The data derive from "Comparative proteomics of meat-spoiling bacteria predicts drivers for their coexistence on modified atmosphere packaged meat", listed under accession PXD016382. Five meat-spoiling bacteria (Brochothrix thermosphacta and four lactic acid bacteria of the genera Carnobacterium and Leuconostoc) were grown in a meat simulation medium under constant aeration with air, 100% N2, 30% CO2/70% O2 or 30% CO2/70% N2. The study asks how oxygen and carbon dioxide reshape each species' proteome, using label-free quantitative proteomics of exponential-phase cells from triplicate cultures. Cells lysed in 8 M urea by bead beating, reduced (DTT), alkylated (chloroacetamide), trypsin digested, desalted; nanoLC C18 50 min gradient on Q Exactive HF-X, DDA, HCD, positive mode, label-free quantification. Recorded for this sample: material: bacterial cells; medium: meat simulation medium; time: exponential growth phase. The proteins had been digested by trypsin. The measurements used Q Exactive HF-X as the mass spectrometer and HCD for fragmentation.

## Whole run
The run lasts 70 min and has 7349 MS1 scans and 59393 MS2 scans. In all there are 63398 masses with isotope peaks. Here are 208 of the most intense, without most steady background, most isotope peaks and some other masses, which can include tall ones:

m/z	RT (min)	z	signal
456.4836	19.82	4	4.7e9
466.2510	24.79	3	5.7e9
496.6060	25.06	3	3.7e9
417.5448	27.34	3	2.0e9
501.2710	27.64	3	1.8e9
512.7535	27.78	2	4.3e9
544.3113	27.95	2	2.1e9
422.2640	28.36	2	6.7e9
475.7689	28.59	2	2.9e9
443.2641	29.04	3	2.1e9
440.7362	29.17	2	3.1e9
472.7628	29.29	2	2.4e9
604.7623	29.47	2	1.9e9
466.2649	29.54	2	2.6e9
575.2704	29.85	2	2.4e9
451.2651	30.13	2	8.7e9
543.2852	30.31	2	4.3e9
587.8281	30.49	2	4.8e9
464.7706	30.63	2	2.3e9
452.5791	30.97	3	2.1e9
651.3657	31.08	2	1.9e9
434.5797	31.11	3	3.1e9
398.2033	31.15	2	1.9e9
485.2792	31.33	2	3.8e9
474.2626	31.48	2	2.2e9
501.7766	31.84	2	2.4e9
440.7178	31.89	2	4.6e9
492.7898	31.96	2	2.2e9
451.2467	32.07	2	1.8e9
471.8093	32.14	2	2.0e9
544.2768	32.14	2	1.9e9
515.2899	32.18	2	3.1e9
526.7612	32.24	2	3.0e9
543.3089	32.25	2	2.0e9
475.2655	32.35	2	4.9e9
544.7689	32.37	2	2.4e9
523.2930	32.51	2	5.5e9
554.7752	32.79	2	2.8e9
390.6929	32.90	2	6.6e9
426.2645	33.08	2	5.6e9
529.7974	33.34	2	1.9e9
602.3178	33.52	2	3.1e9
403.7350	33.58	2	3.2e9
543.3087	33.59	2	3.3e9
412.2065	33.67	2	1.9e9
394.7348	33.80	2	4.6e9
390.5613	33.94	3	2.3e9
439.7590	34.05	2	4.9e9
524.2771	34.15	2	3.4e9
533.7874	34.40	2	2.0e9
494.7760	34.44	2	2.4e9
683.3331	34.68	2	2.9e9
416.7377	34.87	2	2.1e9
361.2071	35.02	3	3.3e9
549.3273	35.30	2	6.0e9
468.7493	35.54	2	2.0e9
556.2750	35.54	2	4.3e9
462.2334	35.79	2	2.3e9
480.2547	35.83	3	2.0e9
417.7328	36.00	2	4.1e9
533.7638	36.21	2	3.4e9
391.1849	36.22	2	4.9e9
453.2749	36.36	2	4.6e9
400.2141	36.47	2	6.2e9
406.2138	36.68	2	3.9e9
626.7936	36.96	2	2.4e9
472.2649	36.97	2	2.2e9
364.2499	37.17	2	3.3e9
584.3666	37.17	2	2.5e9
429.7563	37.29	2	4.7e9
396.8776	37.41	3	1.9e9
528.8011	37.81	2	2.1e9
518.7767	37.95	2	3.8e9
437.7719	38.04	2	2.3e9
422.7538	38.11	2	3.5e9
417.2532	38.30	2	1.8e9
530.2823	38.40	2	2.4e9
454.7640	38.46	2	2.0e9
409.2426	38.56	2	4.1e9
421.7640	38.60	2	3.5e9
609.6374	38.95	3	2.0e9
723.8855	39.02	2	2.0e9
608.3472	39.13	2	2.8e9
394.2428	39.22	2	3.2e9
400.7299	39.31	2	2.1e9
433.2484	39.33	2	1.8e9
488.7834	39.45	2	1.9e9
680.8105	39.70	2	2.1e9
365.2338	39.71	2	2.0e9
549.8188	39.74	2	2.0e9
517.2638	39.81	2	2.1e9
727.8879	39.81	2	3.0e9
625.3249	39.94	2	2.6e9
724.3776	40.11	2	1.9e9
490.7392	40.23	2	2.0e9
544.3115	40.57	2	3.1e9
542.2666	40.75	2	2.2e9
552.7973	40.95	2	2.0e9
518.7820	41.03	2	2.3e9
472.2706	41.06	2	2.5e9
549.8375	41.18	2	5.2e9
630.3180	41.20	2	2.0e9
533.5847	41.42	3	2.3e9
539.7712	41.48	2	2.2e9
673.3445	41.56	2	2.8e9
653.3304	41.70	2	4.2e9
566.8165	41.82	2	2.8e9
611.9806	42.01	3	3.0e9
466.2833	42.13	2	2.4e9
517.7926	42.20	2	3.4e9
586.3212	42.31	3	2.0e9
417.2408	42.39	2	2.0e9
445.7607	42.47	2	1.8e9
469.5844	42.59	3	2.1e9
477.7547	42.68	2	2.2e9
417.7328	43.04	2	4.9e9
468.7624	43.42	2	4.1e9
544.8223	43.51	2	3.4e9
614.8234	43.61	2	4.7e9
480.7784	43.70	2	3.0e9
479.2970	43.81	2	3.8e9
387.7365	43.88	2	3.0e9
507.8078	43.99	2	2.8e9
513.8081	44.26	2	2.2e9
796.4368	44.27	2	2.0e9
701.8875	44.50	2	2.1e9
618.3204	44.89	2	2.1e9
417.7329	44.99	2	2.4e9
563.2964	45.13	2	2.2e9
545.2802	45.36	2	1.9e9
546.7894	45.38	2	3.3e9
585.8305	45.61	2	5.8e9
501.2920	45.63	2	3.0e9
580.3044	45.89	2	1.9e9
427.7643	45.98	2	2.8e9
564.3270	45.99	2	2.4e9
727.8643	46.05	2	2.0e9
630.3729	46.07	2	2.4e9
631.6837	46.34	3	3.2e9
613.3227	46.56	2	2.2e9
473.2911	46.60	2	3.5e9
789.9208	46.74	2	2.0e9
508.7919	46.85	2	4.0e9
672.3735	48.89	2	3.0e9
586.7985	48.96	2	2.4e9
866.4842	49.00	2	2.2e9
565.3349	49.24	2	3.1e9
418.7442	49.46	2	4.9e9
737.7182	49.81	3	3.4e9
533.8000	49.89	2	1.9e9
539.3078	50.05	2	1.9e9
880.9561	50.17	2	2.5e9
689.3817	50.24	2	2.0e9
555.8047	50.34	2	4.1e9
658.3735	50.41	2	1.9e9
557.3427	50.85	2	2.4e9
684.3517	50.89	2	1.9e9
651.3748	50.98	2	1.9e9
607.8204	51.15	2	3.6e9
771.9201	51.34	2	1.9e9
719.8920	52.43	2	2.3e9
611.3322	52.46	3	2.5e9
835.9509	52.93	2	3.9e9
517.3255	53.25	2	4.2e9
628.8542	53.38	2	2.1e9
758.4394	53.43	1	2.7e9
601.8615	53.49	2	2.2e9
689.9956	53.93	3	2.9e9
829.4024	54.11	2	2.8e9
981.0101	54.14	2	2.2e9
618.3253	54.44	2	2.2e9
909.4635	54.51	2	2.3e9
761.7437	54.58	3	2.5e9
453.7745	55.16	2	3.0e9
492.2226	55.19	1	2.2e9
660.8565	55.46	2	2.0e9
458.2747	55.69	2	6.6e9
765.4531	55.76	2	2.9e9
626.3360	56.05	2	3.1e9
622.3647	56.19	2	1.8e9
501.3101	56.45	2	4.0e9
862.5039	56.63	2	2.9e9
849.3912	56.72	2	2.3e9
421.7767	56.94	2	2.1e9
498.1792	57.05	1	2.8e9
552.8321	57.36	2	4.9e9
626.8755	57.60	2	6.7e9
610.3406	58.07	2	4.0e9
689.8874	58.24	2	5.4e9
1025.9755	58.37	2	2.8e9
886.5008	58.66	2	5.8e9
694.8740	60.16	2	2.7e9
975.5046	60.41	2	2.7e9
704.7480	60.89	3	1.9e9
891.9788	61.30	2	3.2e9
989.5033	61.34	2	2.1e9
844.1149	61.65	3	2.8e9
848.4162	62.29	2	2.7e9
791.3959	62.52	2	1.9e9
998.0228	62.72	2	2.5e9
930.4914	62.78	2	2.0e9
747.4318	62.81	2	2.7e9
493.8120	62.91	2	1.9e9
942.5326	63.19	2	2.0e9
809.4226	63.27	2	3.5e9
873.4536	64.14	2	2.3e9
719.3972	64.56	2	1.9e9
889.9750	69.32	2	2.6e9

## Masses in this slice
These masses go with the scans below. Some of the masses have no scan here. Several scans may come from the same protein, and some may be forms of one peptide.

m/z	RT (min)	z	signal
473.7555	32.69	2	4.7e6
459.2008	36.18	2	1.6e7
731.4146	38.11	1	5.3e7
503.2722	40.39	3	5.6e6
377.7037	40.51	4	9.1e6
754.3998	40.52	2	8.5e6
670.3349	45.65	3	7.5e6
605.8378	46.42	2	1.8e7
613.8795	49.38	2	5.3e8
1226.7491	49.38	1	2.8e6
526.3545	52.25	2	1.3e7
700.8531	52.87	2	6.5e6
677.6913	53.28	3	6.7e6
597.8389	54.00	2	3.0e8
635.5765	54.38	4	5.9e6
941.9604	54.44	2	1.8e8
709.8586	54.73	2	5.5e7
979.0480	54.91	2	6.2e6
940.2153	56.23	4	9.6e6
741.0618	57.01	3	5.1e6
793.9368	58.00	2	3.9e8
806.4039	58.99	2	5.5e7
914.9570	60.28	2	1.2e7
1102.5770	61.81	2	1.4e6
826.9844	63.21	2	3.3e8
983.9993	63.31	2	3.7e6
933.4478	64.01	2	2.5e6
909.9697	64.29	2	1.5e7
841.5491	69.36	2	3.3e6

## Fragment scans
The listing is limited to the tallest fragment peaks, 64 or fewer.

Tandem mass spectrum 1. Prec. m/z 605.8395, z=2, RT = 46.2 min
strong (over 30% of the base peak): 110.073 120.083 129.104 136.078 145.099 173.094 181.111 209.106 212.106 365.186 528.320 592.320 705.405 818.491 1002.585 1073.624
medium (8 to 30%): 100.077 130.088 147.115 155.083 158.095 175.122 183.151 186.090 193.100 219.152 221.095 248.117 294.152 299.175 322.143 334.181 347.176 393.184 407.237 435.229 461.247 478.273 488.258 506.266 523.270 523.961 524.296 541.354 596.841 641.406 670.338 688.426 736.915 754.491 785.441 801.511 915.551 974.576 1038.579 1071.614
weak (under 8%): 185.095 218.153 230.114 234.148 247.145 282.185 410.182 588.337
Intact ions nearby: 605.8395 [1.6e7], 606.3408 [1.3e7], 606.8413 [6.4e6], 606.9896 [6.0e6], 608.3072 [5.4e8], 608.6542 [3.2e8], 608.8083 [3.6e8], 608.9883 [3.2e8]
Peak assignments: 147.115 [y1], 294.152 [y2], 407.237 [y3], 592.320 [y5], 705.405 [y6], 818.491 [y7], 1038.579 [y9], 173.094 [b2], 230.114 [b3], 393.184 [b4], 506.266 [b5], 129.104 [y1-H2O], 130.088 [y1-NH3], 528.320 [y5-CH4SO], 641.406 [y6-CH4SO], 754.491 [y7-CH4SO], 974.576 [y9-CH4SO], 155.083 [b2-H2O], 212.106 [b3-H2O], 488.258 [b5-H2O], 145.099 [a2], 365.186 [a4], 478.273 [a5], 299.175 [int(IGQ)], 322.143 [int(TGY)], 334.181 [int(GYL)], 435.229 [int(TGYL)], 136.078 [imm(Y)]
Proposed sequence: ATGYLIGQLM[+15.9949]K [near certain, 99%]
Protein: Aspartyl/glutamyl-tRNA(Asn/Gln) amidotransferase subunit B (gatB, A0A9Q3XSN8)
Probable second peptide in the scan: HASNLFPIVGR [z=2] - 175.122 [y1], 209.106 [b2], 410.182 [b4], 523.270 [b5], 541.354 [y5], 670.338 [b6], 688.426 [y6], 801.511 [y7], 915.551 [y8], 1002.585 [y9], 1073.624 [y10]

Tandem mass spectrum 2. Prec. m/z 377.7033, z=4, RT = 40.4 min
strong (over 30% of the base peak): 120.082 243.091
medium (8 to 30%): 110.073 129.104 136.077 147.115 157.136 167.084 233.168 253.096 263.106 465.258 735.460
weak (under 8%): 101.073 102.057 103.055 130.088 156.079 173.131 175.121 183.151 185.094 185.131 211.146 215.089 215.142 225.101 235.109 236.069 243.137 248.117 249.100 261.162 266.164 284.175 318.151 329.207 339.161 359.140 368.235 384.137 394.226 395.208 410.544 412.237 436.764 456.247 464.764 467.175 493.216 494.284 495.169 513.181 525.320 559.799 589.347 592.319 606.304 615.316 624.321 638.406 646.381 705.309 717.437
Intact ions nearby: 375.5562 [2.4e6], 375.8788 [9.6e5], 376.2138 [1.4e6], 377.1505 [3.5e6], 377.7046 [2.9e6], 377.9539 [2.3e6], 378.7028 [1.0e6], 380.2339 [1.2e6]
Peak assignments: 147.115 [y1], 284.175 [y2], 412.237 [y3], 525.320 [y4], 638.406 [y5], 735.460 [y6], 368.235 [y6(2+)], 436.764 [y7(2+)], 559.799 [y9(2+)], 624.321 [y10(2+)], 261.162 [b2], 129.104 [y1-H2O], 130.088 [y1-NH3], 266.164 [y2-H2O], 394.226 [y3-H2O], 395.208 [y3-NH3], 615.316 [y10-H2O(2+)], 233.168 [a2], 183.151 [int(PL-CO)], 211.146 [int(PL)], 215.142 [int(IE-CO)], 225.101 [int(DH-CO)], 243.137 [int(IE)], 253.096 [int(DH)], 384.137 [int(MDH)], 513.181 [int(EMDH)], 101.073 [imm(Q)], 102.057 [imm(E)], 110.073 [imm(H)], 120.082 [imm(F)]
Proposed sequence: FIEMDHPLIQHK [near certain, 99%]
Protein: Uracil phosphoribosyltransferase (upp, A0A9Q3T019)

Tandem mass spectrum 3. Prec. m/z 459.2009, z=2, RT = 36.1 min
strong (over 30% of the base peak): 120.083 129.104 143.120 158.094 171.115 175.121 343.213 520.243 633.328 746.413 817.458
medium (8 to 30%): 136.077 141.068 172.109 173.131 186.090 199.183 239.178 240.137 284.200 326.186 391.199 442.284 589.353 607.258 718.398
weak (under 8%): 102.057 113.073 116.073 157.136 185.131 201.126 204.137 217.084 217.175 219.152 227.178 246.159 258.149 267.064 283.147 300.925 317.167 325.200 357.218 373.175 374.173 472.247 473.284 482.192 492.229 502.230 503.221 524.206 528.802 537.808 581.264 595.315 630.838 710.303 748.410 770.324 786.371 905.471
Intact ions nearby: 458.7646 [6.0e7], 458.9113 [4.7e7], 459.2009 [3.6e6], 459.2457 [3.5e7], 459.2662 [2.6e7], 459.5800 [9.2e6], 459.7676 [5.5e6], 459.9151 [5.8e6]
Peak assignments: 175.121 [y1], 492.229 [y4], 607.258 [y5], 770.324 [y6], 158.094 [y1-NH3], 283.147 [a2], 120.083 [imm(F)], 136.077 [imm(Y)]
Proposed sequence: FYDMADR [very likely, 95%]
Protein: Phosphate acetyltransferase (KII88_03690, A0AB35FYI4)

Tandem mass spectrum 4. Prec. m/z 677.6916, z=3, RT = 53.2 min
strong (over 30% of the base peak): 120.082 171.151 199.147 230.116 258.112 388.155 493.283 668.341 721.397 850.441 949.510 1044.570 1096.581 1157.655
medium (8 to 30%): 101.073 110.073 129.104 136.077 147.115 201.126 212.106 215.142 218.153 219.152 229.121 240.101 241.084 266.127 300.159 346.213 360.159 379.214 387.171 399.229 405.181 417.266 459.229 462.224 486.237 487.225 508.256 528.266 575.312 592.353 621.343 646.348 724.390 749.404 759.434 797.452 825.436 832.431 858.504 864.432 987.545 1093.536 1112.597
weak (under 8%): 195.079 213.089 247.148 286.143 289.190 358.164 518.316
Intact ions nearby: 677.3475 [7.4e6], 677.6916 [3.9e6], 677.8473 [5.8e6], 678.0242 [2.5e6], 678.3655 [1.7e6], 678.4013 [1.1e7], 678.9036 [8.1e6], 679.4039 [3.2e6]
Peak assignments: 528.266 [y5], 724.390 [y7], 825.436 [y8], 266.127 [b2], 379.214 [b3], 508.256 [b4], 621.343 [b5], 749.404 [b6], 864.432 [b7], 1093.536 [b9], 575.312 [y11-H2O(2+)], 101.073 [imm(Q)], 110.073 [imm(H)]
Proposed sequence: HQIELQDTQLTPVHLAGM [very likely, 90%]
Protein: Aspartyl/glutamyl-tRNA(Asn/Gln) amidotransferase subunit B (gatB, A0A9Q3XSN8)

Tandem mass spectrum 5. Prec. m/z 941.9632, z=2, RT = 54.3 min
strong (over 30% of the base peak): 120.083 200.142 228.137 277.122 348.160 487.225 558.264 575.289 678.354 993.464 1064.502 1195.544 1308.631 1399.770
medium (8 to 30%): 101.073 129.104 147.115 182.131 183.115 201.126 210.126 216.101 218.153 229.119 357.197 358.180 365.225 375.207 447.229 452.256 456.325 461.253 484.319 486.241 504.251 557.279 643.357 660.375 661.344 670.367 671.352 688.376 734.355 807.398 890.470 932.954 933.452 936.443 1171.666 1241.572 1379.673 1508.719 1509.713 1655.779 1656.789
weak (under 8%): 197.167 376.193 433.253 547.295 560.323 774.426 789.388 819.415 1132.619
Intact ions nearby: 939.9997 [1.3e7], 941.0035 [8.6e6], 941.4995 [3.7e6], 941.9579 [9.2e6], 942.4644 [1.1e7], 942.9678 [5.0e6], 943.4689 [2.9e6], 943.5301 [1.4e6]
Peak assignments: 147.115 [y1], 218.153 [y2], 365.225 [y3], 452.256 [y4], 678.354 [y6], 807.398 [y7], 936.443 [y8], 993.464 [y9], 1064.502 [y10], 1195.544 [y11], 1308.631 [y12], 1379.673 [y13], 1508.719 [y14], 1655.779 [y15], 228.137 [b2], 375.207 [b3], 504.251 [b4], 575.289 [b5], 688.376 [b6], 819.415 [b7], 129.104 [y1-H2O], 201.126 [y2-NH3], 789.388 [y7-H2O], 210.126 [b2-H2O], 357.197 [b3-H2O], 358.180 [b3-NH3], 486.241 [b4-H2O], 487.225 [b4-NH3], 557.279 [b5-H2O], 558.264 [b5-NH3], 670.367 [b6-H2O], 671.352 [b6-NH3], 101.073 [a1], 200.142 [a2], 547.295 [a5], 660.375 [a6], 932.954 [parent-H2O(2+)], 933.452 [parent-NH3(2+)], 277.122 [int(FE)], 348.160 [int(FEA)], 376.193 [int(VFE)], 447.229 [int(VFEA)], 120.083 [imm(F)], 1509.713 [y14 M+1], 1656.789 [y15 M+1]
Proposed sequence: QVFEAIMAGEEPESFAK [near certain, 99%]
Protein: Aspartyl/glutamyl-tRNA(Asn/Gln) amidotransferase subunit B (gatB, A0A9Q3XSN8)

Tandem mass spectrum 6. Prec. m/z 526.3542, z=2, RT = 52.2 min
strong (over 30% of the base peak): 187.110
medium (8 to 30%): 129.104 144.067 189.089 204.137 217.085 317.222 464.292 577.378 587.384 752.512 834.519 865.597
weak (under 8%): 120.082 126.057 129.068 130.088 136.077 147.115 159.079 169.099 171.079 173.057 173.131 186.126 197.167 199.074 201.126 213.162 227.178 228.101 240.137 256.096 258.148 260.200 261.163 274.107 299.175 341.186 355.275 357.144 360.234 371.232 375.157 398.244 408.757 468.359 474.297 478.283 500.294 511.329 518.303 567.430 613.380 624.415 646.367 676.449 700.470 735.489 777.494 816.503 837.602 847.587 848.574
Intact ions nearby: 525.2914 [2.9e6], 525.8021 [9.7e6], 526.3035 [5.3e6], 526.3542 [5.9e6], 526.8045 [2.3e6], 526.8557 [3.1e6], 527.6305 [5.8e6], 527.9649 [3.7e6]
Peak assignments: 187.110 [y2], 355.275 [b3], 468.359 [b4], 567.430 [b5], 752.512 [b7], 865.597 [b8], 169.099 [y2-H2O], 735.489 [b7-NH3], 847.587 [b8-H2O], 848.574 [b8-NH3], 837.602 [a8], 299.175 [int(QGL)], 398.244 [int(LVQG)]
Proposed sequence: KIILVQGLPA [near certain, 99%]
Protein: DUF1304 domain-containing protein (C122C_1662, A0A9Q3XVH9)

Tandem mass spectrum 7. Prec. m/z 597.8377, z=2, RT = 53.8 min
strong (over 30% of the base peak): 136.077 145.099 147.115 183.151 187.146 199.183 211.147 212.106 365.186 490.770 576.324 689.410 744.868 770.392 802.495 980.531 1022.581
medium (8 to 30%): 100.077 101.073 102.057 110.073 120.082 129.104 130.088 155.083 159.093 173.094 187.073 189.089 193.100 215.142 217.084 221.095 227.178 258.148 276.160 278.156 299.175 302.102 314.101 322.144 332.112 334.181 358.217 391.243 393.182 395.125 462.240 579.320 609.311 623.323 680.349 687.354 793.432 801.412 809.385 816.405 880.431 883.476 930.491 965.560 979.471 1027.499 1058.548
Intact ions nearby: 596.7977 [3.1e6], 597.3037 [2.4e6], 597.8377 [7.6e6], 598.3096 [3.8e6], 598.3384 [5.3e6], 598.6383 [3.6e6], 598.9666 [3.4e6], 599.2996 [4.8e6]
Against scan 1, this peptide measures about 16.00 Da lighter. Shared peaks include scan 1's b2, b4 and y1. Shifted by that mass: scan 1's y2 to 278.156, y3 to 391.243, y5 to 576.324, y6 to 689.410, y7 to 802.495.
Peak assignments: 147.115 [y1], 278.156 [y2], 391.243 [y3], 576.324 [y5], 689.410 [y6], 802.495 [y7], 965.560 [y8], 1022.581 [y9], 173.094 [b2], 393.182 [b4], 129.104 [y1-H2O], 130.088 [y1-NH3], 155.083 [b2-H2O], 212.106 [b3-H2O], 145.099 [a2], 365.186 [a4], 299.175 [int(IGQ)], 322.144 [int(TGY)], 334.181 [int(GYL)], 101.073 [imm(Q)], 136.077 [imm(Y)]
Proposed sequence: ATGYLIGQLMK [near certain, 99%]
Protein: Aspartyl/glutamyl-tRNA(Asn/Gln) amidotransferase subunit B (gatB, A0A9Q3XSN8)

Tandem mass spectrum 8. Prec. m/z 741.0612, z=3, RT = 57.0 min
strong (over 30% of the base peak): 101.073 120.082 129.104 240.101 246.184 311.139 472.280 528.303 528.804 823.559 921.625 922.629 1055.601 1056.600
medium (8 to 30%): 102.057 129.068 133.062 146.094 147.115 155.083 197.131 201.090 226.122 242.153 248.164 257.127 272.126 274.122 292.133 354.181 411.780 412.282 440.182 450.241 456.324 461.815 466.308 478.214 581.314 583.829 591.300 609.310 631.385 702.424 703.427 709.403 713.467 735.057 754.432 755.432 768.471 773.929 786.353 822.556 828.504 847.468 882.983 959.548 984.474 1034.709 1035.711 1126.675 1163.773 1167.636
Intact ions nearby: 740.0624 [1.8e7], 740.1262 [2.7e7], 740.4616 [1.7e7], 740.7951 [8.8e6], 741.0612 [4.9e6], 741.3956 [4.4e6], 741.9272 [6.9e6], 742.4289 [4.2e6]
Peak assignments: 147.115 [y1], 246.184 [y2], 472.280 [y4], 713.467 [y6], 709.403 [y12(2+)], 773.929 [y13(2+)], 847.468 [y14(2+)], 882.983 [y15(2+)], 257.127 [b2], 129.104 [y1-H2O], 240.101 [b2-NH3], 311.139 [b3-NH3], 440.182 [b4-NH3], 786.353 [b7-H2O], 101.073 [a1], 735.057 [parent-H2O(3+)], 272.126 [int(AEA)], 102.057 [imm(E)], 120.082 [imm(F)]
Proposed sequence: QQAEAFELEESFVKIPEVK [near certain, 99%]
Protein: DUF1304 domain-containing protein (C122C_1662, A0A9Q3XVH9)

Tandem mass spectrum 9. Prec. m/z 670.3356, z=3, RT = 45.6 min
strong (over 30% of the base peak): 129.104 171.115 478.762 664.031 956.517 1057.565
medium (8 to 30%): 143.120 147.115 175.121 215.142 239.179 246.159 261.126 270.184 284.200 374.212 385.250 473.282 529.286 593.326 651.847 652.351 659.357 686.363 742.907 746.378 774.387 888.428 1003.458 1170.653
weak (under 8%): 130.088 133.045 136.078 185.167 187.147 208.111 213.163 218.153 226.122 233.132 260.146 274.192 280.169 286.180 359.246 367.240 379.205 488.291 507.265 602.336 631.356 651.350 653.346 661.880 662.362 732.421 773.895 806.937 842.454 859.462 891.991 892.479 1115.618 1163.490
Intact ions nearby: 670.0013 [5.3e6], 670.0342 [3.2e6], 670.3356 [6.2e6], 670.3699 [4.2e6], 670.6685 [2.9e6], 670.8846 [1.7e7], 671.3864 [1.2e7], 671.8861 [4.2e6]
Peak assignments: nothing assigned
Proposed sequence: unknown

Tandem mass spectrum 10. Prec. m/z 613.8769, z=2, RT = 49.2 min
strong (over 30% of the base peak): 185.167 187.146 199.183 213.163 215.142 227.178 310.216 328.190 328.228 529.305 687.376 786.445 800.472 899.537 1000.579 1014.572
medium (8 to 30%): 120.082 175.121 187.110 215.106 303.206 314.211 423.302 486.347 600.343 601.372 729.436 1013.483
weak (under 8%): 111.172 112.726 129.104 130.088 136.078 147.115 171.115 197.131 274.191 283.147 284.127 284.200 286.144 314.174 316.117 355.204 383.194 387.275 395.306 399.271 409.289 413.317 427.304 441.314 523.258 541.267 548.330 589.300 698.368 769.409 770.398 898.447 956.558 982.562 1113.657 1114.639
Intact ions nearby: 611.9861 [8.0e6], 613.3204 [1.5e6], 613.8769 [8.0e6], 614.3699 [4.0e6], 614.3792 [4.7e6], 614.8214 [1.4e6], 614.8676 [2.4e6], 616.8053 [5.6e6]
Peak assignments: 147.115 [y1], 303.206 [y3], 529.305 [y5], 600.343 [y6], 687.376 [y7], 786.445 [y8], 899.537 [y9], 1000.579 [y10], 1113.657 [y11], 227.178 [b2], 328.228 [b3], 441.314 [b4], 129.104 [y1-H2O], 130.088 [y1-NH3], 982.562 [y10-H2O], 548.330 [y11-H2O(2+)], 310.216 [b3-H2O], 423.302 [b4-H2O], 199.183 [a2], 413.317 [a4], 185.167 [int(LV-CO)], 187.110 [int(VS)], 187.146 [int(IT-CO)], 197.131 [int(IT-H2O)], 213.163 [int(LV)], 215.142 [int(IT)], 284.127 [int(PEG)], 286.144 [int(EGV)], 314.211 [int(TLV)], 355.204 [int(VSAP)]
Proposed sequence: LITLVSAPEGVK [near certain, 99%]
Protein: Uracil phosphoribosyltransferase (upp, A0A9Q3T019)

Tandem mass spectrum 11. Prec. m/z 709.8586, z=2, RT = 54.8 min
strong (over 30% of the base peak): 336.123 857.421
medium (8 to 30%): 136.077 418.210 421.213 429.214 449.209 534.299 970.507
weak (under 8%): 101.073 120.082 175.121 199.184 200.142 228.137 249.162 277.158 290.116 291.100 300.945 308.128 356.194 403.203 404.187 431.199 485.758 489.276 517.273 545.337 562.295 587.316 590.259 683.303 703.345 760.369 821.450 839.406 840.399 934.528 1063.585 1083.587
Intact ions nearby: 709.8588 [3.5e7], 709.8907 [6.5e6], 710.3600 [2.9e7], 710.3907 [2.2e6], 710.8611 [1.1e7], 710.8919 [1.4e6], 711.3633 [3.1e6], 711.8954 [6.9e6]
Peak assignments: 175.121 [y1], 418.210 [y4], 590.259 [y6], 703.345 [y7], 760.369 [y8], 857.421 [y9], 429.214 [y9(2+)], 970.507 [y10], 485.758 [y10(2+)], 1083.587 [y11], 336.123 [b3], 449.209 [b4], 562.295 [b5], 839.406 [y9-H2O], 840.399 [y9-NH3], 431.199 [b4-H2O], 308.128 [a3], 421.213 [a4], 534.299 [a5], 228.137 [int(GLG)], 249.162 [int(YI-CO)], 277.158 [int(YI)], 136.077 [imm(Y)]
Proposed sequence: N[+0.9840]GYIIPGLGDAGDR [near certain, 98%]
Protein: Uracil phosphoribosyltransferase (upp, A0A9Q3T019)

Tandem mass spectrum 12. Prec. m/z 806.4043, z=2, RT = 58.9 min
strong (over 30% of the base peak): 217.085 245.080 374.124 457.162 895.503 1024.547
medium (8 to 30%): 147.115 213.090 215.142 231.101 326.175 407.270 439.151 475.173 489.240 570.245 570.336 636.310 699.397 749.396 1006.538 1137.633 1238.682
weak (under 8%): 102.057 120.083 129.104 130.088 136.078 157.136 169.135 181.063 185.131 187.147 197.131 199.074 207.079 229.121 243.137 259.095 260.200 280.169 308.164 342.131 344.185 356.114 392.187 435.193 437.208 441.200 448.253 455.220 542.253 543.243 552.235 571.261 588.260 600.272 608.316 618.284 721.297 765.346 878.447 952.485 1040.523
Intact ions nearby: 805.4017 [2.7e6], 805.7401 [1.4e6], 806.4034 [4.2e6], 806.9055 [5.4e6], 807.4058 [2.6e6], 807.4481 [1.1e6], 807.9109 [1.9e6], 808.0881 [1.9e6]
Peak assignments: 147.115 [y1], 260.200 [y2], 407.270 [y3], 570.336 [y4], 895.503 [y7], 448.253 [y7(2+)], 1024.547 [y8], 1137.633 [y9], 1238.682 [y10], 245.080 [b2], 374.124 [b3], 475.173 [b4], 588.260 [b5], 129.104 [y1-H2O], 130.088 [y1-NH3], 1006.538 [y8-H2O], 356.114 [b3-H2O], 457.162 [b4-H2O], 570.245 [b5-H2O], 217.085 [a2], 169.135 [int(PV-CO)], 187.147 [int(TL-CO)], 197.131 [int(PV)], 213.090 [int(ET-H2O)], 215.142 [int(TL)], 229.121 [int(VE)], 231.101 [int(ET)], 243.137 [int(LE)], 259.095 [int(EE)], 308.164 [int(EPV-H2O)], 326.175 [int(EPV)], 344.185 [int(ETL)], 392.187 [int(VEY)], 455.220 [int(EPVE)], 489.240 [int(PVEY)], 636.310 [int(PVEYF)], 749.396 [int(PVEYFI)], 102.057 [imm(E)], 120.083 [imm(F)], 136.078 [imm(Y)]
Proposed sequence: DEETLEPVEYFIK [near certain, 99%]
Protein: Uracil phosphoribosyltransferase (upp, A0A9Q3T019)

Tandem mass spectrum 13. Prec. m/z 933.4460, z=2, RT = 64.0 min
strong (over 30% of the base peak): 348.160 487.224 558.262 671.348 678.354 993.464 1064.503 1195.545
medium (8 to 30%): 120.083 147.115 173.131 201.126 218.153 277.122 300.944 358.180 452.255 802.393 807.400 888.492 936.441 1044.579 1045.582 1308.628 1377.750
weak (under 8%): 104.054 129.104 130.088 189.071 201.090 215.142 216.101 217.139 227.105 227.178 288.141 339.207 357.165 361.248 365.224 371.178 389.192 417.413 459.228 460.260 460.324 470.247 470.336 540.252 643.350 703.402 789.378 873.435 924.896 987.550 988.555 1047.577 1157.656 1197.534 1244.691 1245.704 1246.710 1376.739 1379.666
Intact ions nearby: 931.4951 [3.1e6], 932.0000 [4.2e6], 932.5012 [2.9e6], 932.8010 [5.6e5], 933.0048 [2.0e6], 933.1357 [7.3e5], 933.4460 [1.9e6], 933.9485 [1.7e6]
Relative to scan 5, the neutral mass is about 17.03 Da lighter. Recurring here: that scan's y6, y7, y8, y9, y10, y11, y12 and y13. Moved by the same mass: that scan's b3 to 358.180, b4 to 487.224, b5 to 558.262, b6 to 671.348, b7 to 802.393.
Peak assignments: 147.115 [y1], 218.153 [y2], 365.224 [y3], 452.255 [y4], 678.354 [y6], 807.400 [y7], 936.441 [y8], 993.464 [y9], 1064.503 [y10], 1195.545 [y11], 1308.628 [y12], 1379.666 [y13], 358.180 [b3], 487.224 [b4], 558.262 [b5], 671.348 [b6], 802.393 [b7], 873.435 [b8], 129.104 [y1-H2O], 130.088 [y1-NH3], 201.126 [y2-NH3], 540.252 [b5-H2O], 459.228 [a4], 643.350 [a6], 201.090 [int(EA)], 227.105 [int(EP)], 277.122 [int(FE)], 348.160 [int(FEA)], 104.054 [imm(M)], 120.083 [imm(F)]
Proposed sequence: [-17.0265]-QVFEAIMAGEEPESFAK [near certain, 99%]
Protein: Aspartyl/glutamyl-tRNA(Asn/Gln) amidotransferase subunit B (gatB, A0A9Q3XSN8)
Probable second peptide in the scan: SIMGVMSLGVGQGADVTIK [z=2] - 361.248 [y3], 389.192 [b4], 888.492 [y9], 1044.579 [y11], 1244.691 [y13]

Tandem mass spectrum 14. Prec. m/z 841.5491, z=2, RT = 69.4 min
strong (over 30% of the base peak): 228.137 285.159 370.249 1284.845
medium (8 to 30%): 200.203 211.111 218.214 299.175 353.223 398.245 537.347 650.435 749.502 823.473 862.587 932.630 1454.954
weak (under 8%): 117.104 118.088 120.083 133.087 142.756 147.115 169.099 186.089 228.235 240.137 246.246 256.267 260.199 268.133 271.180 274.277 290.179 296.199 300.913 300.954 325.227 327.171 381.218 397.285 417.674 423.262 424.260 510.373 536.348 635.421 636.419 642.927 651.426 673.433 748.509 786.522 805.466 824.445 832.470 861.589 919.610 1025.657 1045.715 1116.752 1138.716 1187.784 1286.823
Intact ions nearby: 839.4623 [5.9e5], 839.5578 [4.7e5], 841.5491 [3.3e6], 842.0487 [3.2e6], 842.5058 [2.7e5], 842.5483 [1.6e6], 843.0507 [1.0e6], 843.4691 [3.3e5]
Peak assignments: 147.115 [y1], 260.199 [y2], 423.262 [y3], 536.348 [y4], 635.421 [y5], 748.509 [y6], 861.589 [y7], 932.630 [y8], 1045.715 [y9], 1116.752 [y10], 1187.784 [y11], 1284.845 [y12], 642.927 [y12(2+)], 1454.954 [y14], 228.137 [b2], 285.159 [b3], 398.245 [b4], 211.111 [b2-NH3], 268.133 [b3-NH3], 381.218 [b4-NH3], 370.249 [a4], 169.099 [int(PA)], 186.089 [int(QG)], 240.137 [int(PAA)], 299.175 [int(QGL)], 353.223 [int(LPAA)], 397.285 [int(ALLV)], 424.260 [int(PAAIA)], 537.347 [int(PAAIAL)]
Proposed sequence: VQGLPAAIALLVLYLK [near certain, 99%]
Protein: DUF1304 domain-containing protein (C122C_1662, A0A9Q3XVH9)

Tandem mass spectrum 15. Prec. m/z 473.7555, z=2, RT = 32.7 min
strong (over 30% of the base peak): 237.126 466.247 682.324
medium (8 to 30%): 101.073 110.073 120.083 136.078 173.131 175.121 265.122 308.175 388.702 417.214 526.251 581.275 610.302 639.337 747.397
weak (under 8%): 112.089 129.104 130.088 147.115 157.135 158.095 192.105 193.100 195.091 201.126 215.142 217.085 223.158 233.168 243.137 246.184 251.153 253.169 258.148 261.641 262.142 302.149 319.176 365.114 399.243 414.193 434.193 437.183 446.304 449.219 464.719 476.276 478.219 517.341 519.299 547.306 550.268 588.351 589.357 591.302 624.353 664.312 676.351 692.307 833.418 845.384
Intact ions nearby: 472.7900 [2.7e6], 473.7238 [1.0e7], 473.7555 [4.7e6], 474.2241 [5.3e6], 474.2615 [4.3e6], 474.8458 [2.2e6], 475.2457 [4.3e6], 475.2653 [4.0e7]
Peak assignments: 175.121 [y1], 526.251 [y4], 639.337 [y5], 388.702 [y6(2+)], 833.418 [y7], 417.214 [y7(2+)], 308.175 [b3], 158.095 [y1-NH3], 110.073 [imm(H)], 112.089 [imm(R-NH3)], 136.078 [imm(Y)]
Proposed sequence: IGHIGMYR [near certain, 99%]
Protein: Uracil phosphoribosyltransferase (upp, A0A9Q3T019)

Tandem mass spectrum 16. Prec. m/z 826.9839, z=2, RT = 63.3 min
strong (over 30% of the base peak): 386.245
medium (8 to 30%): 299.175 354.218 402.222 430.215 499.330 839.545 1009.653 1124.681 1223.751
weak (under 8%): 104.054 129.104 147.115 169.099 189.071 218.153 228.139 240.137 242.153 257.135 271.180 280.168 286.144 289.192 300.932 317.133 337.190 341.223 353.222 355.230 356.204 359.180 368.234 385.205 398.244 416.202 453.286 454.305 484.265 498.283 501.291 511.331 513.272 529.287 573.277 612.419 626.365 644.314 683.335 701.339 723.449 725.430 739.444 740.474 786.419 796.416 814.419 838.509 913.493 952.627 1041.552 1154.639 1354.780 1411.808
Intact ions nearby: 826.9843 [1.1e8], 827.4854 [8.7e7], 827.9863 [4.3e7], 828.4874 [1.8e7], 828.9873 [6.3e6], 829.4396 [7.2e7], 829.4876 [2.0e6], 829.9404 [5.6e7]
Peak assignments: 147.115 [y1], 218.153 [y2], 289.192 [y3], 386.245 [y4], 499.330 [y5], 612.419 [y6], 740.474 [y7], 839.545 [y8], 952.627 [y9], 1009.653 [y10], 1124.681 [y11], 1223.751 [y12], 1411.808 [y14], 242.153 [b3], 299.175 [b4], 430.215 [b5], 529.287 [b6], 644.314 [b7], 701.339 [b8], 814.419 [b9], 913.493 [b10], 1041.552 [b11], 1154.639 [b12], 129.104 [y1-H2O], 271.180 [y3-H2O], 368.234 [y4-H2O], 723.449 [y7-NH3], 796.416 [b9-H2O], 402.222 [a5], 501.291 [a6], 169.099 [int(PA)], 189.071 [int(GM)], 228.139 [int(VQ)], 240.137 [int(PAA)], 286.144 [int(DGI)], 341.223 [int(IVQ)], 353.222 [int(IPAA)], 359.180 [int(GLGM)], 398.244 [int(GIVQ)], 454.305 [int(IVQL)], 104.054 [imm(M)]
Proposed sequence: AGLGMVDGIVQLIPAAK [near certain, 99%]
Protein: Uracil phosphoribosyltransferase (upp, A0A9Q3T019)

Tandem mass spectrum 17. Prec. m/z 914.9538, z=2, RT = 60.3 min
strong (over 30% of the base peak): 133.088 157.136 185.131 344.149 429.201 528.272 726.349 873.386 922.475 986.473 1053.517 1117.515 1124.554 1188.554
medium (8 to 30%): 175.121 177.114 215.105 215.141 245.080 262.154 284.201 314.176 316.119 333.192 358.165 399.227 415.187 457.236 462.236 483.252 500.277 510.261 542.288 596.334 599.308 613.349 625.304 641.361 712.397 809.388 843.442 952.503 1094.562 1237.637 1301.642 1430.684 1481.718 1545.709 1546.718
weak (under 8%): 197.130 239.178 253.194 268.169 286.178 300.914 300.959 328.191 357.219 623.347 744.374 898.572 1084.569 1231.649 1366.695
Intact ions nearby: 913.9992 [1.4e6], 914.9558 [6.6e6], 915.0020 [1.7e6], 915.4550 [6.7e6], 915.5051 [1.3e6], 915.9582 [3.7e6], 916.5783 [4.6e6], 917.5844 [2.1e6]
Peak assignments: 175.121 [y1], 262.154 [y2], 333.192 [y3], 462.236 [y4], 625.304 [y5], 726.349 [y6], 873.386 [y7], 986.473 [y8], 1117.515 [y9], 1188.554 [y10], 1301.642 [y11], 1430.684 [y12], 1545.709 [y13], 185.131 [b2], 284.201 [b3], 399.227 [b4], 528.272 [b5], 641.361 [b6], 712.397 [b7], 843.442 [b8], 809.388 [y7-CH4SO], 922.475 [y8-CH4SO], 1053.517 [y9-CH4SO], 1124.554 [y10-CH4SO], 1237.637 [y11-CH4SO], 1481.718 [y13-CH4SO], 510.261 [b5-H2O], 623.347 [b6-H2O], 157.136 [a2], 500.277 [a5], 215.105 [int(VD)], 245.080 [int(DE)], 314.176 [int(EIA)], 328.191 [int(LVD)], 344.149 [int(VDE)], 358.165 [int(DEI)], 429.201 [int(DEIA)], 457.236 [int(LVDE)], 1546.718 [y13 M+1]
Proposed sequence: ALVDEIAMLM[+15.9949]TYEASR [near certain, 99%]
Protein: Uracil phosphoribosyltransferase (upp, A0A9Q3T019)

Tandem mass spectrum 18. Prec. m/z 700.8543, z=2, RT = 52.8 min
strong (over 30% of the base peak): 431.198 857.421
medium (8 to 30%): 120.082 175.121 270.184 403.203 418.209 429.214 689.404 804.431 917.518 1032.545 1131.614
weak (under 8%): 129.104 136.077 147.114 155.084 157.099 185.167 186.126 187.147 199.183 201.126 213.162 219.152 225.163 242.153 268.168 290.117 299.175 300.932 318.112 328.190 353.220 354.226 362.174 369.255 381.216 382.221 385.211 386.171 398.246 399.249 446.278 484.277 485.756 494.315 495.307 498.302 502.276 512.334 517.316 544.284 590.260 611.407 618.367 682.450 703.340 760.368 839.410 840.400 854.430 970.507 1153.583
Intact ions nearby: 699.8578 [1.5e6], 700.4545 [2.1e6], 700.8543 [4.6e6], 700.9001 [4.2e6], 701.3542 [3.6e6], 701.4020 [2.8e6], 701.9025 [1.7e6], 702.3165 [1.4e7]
Relative to scan 11, this peptide measures about 18.01 Da lighter. Shared peaks include scan 11's y4, y6, y7, y8, y9, y9(2+), y10 and y10(2+). Shifted by that mass: that scan's b3 to 318.112, b4 to 431.198, b5 to 544.284.
Peak assignments: 175.121 [y1], 418.209 [y4], 590.260 [y6], 703.340 [y7], 760.368 [y8], 857.421 [y9], 429.214 [y9(2+)], 970.507 [y10], 485.756 [y10(2+)], 318.112 [b3], 431.198 [b4], 544.284 [b5], 839.410 [y9-H2O], 840.400 [y9-NH3], 290.117 [a3], 403.203 [a4], 155.084 [int(PG)], 268.168 [int(IPG)], 136.077 [imm(Y)]
Proposed sequence: N[-17.0265]GYIIPGLGDAGDR [likely, 70%]
Protein: Uracil phosphoribosyltransferase (upp, A0A9Q3T019), if the peptide is right

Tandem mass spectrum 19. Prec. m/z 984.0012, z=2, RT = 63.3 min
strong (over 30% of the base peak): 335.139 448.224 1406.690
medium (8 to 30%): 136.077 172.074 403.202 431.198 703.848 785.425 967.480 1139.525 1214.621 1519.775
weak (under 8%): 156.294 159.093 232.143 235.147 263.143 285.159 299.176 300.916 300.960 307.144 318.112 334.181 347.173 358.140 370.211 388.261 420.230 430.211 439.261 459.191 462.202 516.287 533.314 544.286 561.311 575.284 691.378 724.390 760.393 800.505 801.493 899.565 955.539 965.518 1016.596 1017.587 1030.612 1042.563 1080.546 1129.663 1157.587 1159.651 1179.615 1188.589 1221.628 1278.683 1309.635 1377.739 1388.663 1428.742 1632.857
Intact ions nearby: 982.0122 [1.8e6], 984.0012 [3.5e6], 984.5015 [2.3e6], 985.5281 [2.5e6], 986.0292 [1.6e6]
Peak assignments: 724.390 [y6], 967.480 [y9], 1139.525 [y11], 1309.635 [y13], 1406.690 [y14], 703.848 [y14(2+)], 1519.775 [y15], 760.393 [y15(2+)], 1632.857 [y16], 172.074 [b2], 335.139 [b3], 448.224 [b4], 561.311 [b5], 318.112 [b3-NH3], 430.211 [b4-H2O], 431.198 [b4-NH3], 544.286 [b5-NH3], 307.144 [a3], 420.230 [a4], 533.314 [a5], 334.181 [int(GYI)], 136.077 [imm(Y)]
Proposed sequence: NGYIIPGLGDAGDRLFGTM [very likely, 90%]
Protein: Uracil phosphoribosyltransferase (upp, A0A9Q3T019)

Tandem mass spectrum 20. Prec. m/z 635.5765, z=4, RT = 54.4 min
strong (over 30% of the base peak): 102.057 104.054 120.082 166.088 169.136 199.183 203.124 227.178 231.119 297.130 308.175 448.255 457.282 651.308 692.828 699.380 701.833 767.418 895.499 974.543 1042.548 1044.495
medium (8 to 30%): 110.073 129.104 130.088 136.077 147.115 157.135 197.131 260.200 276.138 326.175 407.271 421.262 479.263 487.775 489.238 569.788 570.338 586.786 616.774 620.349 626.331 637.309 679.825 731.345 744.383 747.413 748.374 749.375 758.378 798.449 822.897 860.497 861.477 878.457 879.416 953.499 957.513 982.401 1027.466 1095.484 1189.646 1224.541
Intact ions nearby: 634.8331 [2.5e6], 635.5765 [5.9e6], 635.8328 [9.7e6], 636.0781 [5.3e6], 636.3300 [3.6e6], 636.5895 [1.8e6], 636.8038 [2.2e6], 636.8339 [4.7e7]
Relative to scan 12, this peptide measures about 927.48 Da heavier. The peaks in common include that scan's y1, y2, y3, y4, y7 and y7(2+).
Peak assignments: 147.115 [y1], 260.200 [y2], 407.271 [y3], 570.338 [y4], 699.380 [y5], 798.449 [y6], 895.499 [y7], 448.255 [y7(2+)], 308.175 [b3], 421.262 [b4], 586.786 [b10(2+)], 651.308 [b11(2+)], 701.833 [b12(2+)], 758.378 [b13(2+)], 822.897 [b14(2+)], 129.104 [y1-H2O], 130.088 [y1-NH3], 692.828 [b12-H2O(2+)], 749.375 [b13-H2O(2+)], 169.136 [int(PV-CO)], 197.131 [int(PV)], 326.175 [int(EPV)], 489.238 [int(PVEY)], 102.057 [imm(E)], 104.054 [imm(M)], 110.073 [imm(H)], 120.082 [imm(F)], 136.077 [imm(Y)]
Proposed sequence: IGHIGMYRDEETLEPVEYFIK [near certain, 99%]
Protein: Uracil phosphoribosyltransferase (upp, A0A9Q3T019)

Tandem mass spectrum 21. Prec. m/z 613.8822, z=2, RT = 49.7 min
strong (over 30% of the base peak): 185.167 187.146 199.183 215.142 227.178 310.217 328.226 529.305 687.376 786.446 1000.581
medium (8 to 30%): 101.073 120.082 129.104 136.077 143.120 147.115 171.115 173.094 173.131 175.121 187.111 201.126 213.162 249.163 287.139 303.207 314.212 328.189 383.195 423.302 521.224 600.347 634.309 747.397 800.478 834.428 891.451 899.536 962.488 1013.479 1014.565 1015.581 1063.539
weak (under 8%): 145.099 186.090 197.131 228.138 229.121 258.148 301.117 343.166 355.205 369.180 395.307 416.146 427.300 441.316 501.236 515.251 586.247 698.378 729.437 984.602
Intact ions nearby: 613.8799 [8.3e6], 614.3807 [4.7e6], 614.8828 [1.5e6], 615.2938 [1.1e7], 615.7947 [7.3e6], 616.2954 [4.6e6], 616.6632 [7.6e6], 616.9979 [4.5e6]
The same precursor as scan 10 and at about the same time. The peaks in common include scan 10's y1, y3, y5, y6, y7, y8, y9 and y10.
Peak assignments: 147.115 [y1], 303.207 [y3], 529.305 [y5], 600.347 [y6], 687.376 [y7], 786.446 [y8], 899.536 [y9], 1000.581 [y10], 227.178 [b2], 328.226 [b3], 441.316 [b4], 129.104 [y1-H2O], 310.217 [b3-H2O], 423.302 [b4-H2O], 199.183 [a2], 185.167 [int(LV-CO)], 187.111 [int(VS)], 187.146 [int(IT-CO)], 197.131 [int(IT-H2O)], 213.162 [int(LV)], 215.142 [int(IT)], 258.148 [int(VSA)], 314.212 [int(TLV)], 355.205 [int(VSAP)], 383.195 [int(PEGV)], 427.300 [int(ITLV)]
Proposed sequence: LITLVSAPEGVK [near certain, 99%]
Protein: Uracil phosphoribosyltransferase (upp, A0A9Q3T019)

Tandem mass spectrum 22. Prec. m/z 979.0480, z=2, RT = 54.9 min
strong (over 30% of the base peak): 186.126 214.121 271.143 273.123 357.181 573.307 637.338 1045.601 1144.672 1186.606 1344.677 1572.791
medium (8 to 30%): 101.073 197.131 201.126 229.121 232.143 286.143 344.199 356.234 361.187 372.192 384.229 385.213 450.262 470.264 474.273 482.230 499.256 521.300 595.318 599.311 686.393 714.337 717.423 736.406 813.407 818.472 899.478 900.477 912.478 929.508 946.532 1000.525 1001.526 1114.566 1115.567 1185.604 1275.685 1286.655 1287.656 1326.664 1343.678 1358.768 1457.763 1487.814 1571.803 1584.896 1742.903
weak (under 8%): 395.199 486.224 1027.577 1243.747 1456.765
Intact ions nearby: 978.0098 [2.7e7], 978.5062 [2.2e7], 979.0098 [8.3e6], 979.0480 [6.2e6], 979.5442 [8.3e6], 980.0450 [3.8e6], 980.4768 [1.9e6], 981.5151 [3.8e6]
Peak assignments: 450.262 [y4], 521.300 [y5], 717.423 [y7], 818.472 [y8], 946.532 [y9], 1045.601 [y10], 1144.672 [y11], 1243.747 [y12], 1358.768 [y13], 1487.814 [y14], 229.121 [b2], 357.181 [b3], 470.264 [b4], 599.311 [b5], 714.337 [b6], 813.407 [b7], 912.478 [b8], 929.508 [y9-NH3], 201.126 [a2], 486.224 [int(QLED)], 101.073 [imm(Q)]
Proposed sequence: DLQLEDVVVQTPVATTTK [very likely, 90%]
Protein: Uracil phosphoribosyltransferase (upp, A0A9Q3T019)

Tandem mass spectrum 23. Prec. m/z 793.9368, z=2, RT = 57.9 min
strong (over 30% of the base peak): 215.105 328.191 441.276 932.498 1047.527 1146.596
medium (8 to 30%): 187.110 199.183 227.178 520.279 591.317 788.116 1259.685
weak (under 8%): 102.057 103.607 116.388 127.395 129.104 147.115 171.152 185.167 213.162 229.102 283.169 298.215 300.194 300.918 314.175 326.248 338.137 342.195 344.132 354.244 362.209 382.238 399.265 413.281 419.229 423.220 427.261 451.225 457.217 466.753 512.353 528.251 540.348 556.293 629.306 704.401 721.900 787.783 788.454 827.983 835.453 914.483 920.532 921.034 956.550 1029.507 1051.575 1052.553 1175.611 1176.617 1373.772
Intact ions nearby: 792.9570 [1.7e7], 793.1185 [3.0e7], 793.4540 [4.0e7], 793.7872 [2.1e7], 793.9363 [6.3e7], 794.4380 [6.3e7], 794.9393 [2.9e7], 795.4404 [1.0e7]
Peak assignments: 147.115 [y1], 362.209 [y4], 419.229 [y5], 520.279 [y6], 591.317 [y7], 704.401 [y8], 835.453 [y9], 932.498 [y10], 466.753 [y10(2+)], 1047.527 [y11], 1146.596 [y12], 1259.685 [y13], 215.105 [b2], 328.191 [b3], 441.276 [b4], 540.348 [b5], 129.104 [y1-H2O], 914.483 [y10-H2O], 1029.507 [y11-H2O], 187.110 [a2], 300.194 [a3], 413.281 [a4], 512.353 [a5], 185.167 [int(VL-CO)], 199.183 [int(LL-CO)], 213.162 [int(VL)], 227.178 [int(LL)], 229.102 [int(PM)], 326.248 [int(VLL)], 344.132 [int(DPM)], 457.217 [int(DPML)]
Proposed sequence: DVLLVDPMLATGGSAK [near certain, 99%]
Protein: Uracil phosphoribosyltransferase (upp, A0A9Q3T019)

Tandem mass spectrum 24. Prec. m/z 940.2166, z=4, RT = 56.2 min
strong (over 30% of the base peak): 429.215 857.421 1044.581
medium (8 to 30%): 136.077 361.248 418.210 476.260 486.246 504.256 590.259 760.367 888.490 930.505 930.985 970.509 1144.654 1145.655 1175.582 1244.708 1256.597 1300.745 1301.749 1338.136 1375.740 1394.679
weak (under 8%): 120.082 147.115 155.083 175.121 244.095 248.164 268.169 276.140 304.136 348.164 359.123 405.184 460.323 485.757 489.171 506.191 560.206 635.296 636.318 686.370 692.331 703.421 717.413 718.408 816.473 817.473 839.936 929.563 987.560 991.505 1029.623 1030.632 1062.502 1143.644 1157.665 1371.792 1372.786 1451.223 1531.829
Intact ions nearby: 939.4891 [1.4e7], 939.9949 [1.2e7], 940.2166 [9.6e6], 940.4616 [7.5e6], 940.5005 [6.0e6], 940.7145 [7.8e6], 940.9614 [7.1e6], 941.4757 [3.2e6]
Compared with scan 11, this peptide measures about 2339.13 Da heavier. Shared peaks include scan 11's y1, y4, y6, y8, y9, y9(2+), y10 and y10(2+).
Peak assignments: 175.121 [y1], 418.210 [y4], 590.259 [y6], 760.367 [y8], 857.421 [y9], 429.215 [y9(2+)], 970.509 [y10], 485.757 [y10(2+)], 636.318 [b6], 1062.502 [b10], 1175.582 [b11], 1256.597 [b24(2+)], 1338.136 [b25(2+)], 1394.679 [b26(2+)], 1451.223 [b27(2+)], 155.083 [int(PG)], 244.095 [int(GDA)], 268.169 [int(IPG)], 359.123 [int(DAGD)], 136.077 [imm(Y)]
Proposed sequence: AVQEAHPDVDIYTGSLDDGLDKN[+0.9840]GYIIPGLGDAGDR [toss-up, 60%]
Protein: Uracil phosphoribosyltransferase (upp, A0A9Q3T019), if the peptide is right

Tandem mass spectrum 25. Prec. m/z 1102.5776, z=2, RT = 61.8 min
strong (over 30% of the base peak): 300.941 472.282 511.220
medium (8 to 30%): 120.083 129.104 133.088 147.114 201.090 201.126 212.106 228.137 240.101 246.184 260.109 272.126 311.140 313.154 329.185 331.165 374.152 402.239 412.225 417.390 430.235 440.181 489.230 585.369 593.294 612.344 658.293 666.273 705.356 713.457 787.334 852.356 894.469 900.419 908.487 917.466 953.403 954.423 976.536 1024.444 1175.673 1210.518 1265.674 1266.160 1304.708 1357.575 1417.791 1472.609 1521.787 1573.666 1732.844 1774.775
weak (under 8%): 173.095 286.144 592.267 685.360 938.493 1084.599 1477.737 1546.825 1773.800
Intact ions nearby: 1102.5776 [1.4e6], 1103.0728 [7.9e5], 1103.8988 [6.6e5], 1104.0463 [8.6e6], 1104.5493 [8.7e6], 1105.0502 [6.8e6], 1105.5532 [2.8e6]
Relative to scan 8, this peptide measures about 17.02 Da lighter. Recurring here: scan 8's y1, y2, y4 and y6. Moved by the same mass: that scan's b2 to 240.101.
Peak assignments: 147.114 [y1], 246.184 [y2], 472.282 [y4], 585.369 [y5], 713.457 [y6], 1175.673 [y10], 1304.708 [y11], 1417.791 [y12], 1546.825 [y13], 240.101 [b2], 311.140 [b3], 440.181 [b4], 511.220 [b5], 658.293 [b6], 787.334 [b7], 900.419 [b8], 1732.844 [b15], 129.104 [y1-H2O], 938.493 [y16-H2O(2+)], 212.106 [a2], 173.095 [int(AE-CO)], 201.090 [int(AE)], 272.126 [int(AEA)], 120.083 [imm(F)]
Proposed sequence: [-17.0265]-QQAEAFELEESFVKIPEVK [near certain, 99%]
Protein: DUF1304 domain-containing protein (C122C_1662, A0A9Q3XVH9)

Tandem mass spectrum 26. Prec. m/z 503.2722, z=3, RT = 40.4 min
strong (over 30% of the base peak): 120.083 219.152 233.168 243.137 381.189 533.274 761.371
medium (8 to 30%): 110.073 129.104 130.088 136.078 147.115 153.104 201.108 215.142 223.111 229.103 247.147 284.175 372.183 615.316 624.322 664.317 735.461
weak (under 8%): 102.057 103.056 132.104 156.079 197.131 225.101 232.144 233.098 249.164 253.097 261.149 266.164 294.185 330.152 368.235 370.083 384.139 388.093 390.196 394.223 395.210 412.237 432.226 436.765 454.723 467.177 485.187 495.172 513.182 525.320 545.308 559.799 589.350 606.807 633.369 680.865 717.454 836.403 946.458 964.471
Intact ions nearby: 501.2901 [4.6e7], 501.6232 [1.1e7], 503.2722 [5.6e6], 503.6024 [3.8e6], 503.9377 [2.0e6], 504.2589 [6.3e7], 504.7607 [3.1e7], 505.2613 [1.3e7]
Same neutral mass as scan 2, at another charge and at about the same time. The peaks in common include that scan's y2, y3, y4, y6, y6(2+), y7(2+), y9(2+) and y10(2+).
Peak assignments: 147.115 [y1], 284.175 [y2], 412.237 [y3], 525.320 [y4], 735.461 [y6], 368.235 [y6(2+)], 436.765 [y7(2+)], 559.799 [y9(2+)], 624.322 [y10(2+)], 680.865 [y11(2+)], 129.104 [y1-H2O], 130.088 [y1-NH3], 266.164 [y2-H2O], 394.223 [y3-H2O], 395.210 [y3-NH3], 615.316 [y10-H2O(2+)], 233.168 [a2], 384.139 [int(MDH)], 513.182 [int(EMDH)], 589.350 [int(PLIQH)], 102.057 [imm(E)], 110.073 [imm(H)], 120.083 [imm(F)]
Proposed sequence: FIEMDHPLIQHK [very likely, 90%]
Protein: Uracil phosphoribosyltransferase (upp, A0A9Q3T019)
Probable second peptide in the scan: VFPMTAEGR [z=2] - 232.144 [y2], 247.147 [b2], 432.226 [y4], 533.274 [y5], 664.317 [y6], 761.371 [y7]

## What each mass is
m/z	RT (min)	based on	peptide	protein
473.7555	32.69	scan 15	IGHIGMYR	upp
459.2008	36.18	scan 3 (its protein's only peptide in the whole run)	FYDMADR	Phosphate acetyltransferase (A0AB35FYI4) (rests on one peptide)
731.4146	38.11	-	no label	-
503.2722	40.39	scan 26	FIEMDHPLIQHK	upp
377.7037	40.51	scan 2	FIEMDHPLIQHK	upp
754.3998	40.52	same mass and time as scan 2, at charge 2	FIEMDHPLIQHK	upp
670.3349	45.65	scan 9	no label	-
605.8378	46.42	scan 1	ATGYLIGQLM[+15.9949]K	gatB
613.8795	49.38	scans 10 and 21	LITLVSAPEGVK	upp
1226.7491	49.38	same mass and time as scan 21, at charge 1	LITLVSAPEGVK	upp
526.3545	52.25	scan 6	KIILVQGLPA	DUF1304 domain-containing protein (A0A9Q3XVH9)
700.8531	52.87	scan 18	N[-17.0265]GYIIPGLGDAGDR (uncertain)	upp, if the peptide is right
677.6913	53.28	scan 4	HQIELQDTQLTPVHLAGM	gatB
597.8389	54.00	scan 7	ATGYLIGQLMK	gatB
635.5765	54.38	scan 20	IGHIGMYRDEETLEPVEYFIK	upp
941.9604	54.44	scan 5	QVFEAIMAGEEPESFAK	gatB
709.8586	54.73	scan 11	N[+0.9840]GYIIPGLGDAGDR	upp
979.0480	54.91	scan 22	DLQLEDVVVQTPVATTTK	upp
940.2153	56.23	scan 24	AVQEAHPDVDIYTGSLDDGLDKN[+0.9840]GYIIPGLGDAGDR (uncertain)	upp, if the peptide is right
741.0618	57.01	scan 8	QQAEAFELEESFVKIPEVK	DUF1304 domain-containing protein (A0A9Q3XVH9)
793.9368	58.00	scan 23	DVLLVDPMLATGGSAK	upp
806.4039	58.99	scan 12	DEETLEPVEYFIK	upp
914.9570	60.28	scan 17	ALVDEIAMLM[+15.9949]TYEASR	upp
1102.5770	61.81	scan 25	[-17.0265]-QQAEAFELEESFVKIPEVK	DUF1304 domain-containing protein (A0A9Q3XVH9)
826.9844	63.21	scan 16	AGLGMVDGIVQLIPAAK	upp
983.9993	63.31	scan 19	NGYIIPGLGDAGDRLFGTM	upp
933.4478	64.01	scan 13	[-17.0265]-QVFEAIMAGEEPESFAK	gatB
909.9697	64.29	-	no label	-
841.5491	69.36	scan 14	VQGLPAAIALLVLYLK	DUF1304 domain-containing protein (A0A9Q3XVH9)

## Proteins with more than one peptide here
- Scans 1, 4, 5, 7 and 13: 3 peptides of Aspartyl/glutamyl-tRNA(Asn/Gln) amidotransferase subunit B (gatB, A0A9Q3XSN8). These scans cover residues 360-377, 393-409 and 447-457 of its 479 residues.
- Scans 2, 10, 11, 12, 15, 16, 17, 19, 20, 21, 22, 23 and 26: 11 peptides of Uracil phosphoribosyltransferase (upp, A0A9Q3T019). These scans cover residues 4-15, 31-64, 80-117, 126-141, 157-168 and 191-209 of its 209 residues. Scans 18 and 24 may belong here too.
- Scans 6, 8, 14 and 25: 3 peptides of DUF1304 domain-containing protein (C122C_1662, A0A9Q3XVH9). These scans cover residues 28-46 and 100-119 of its 119 residues.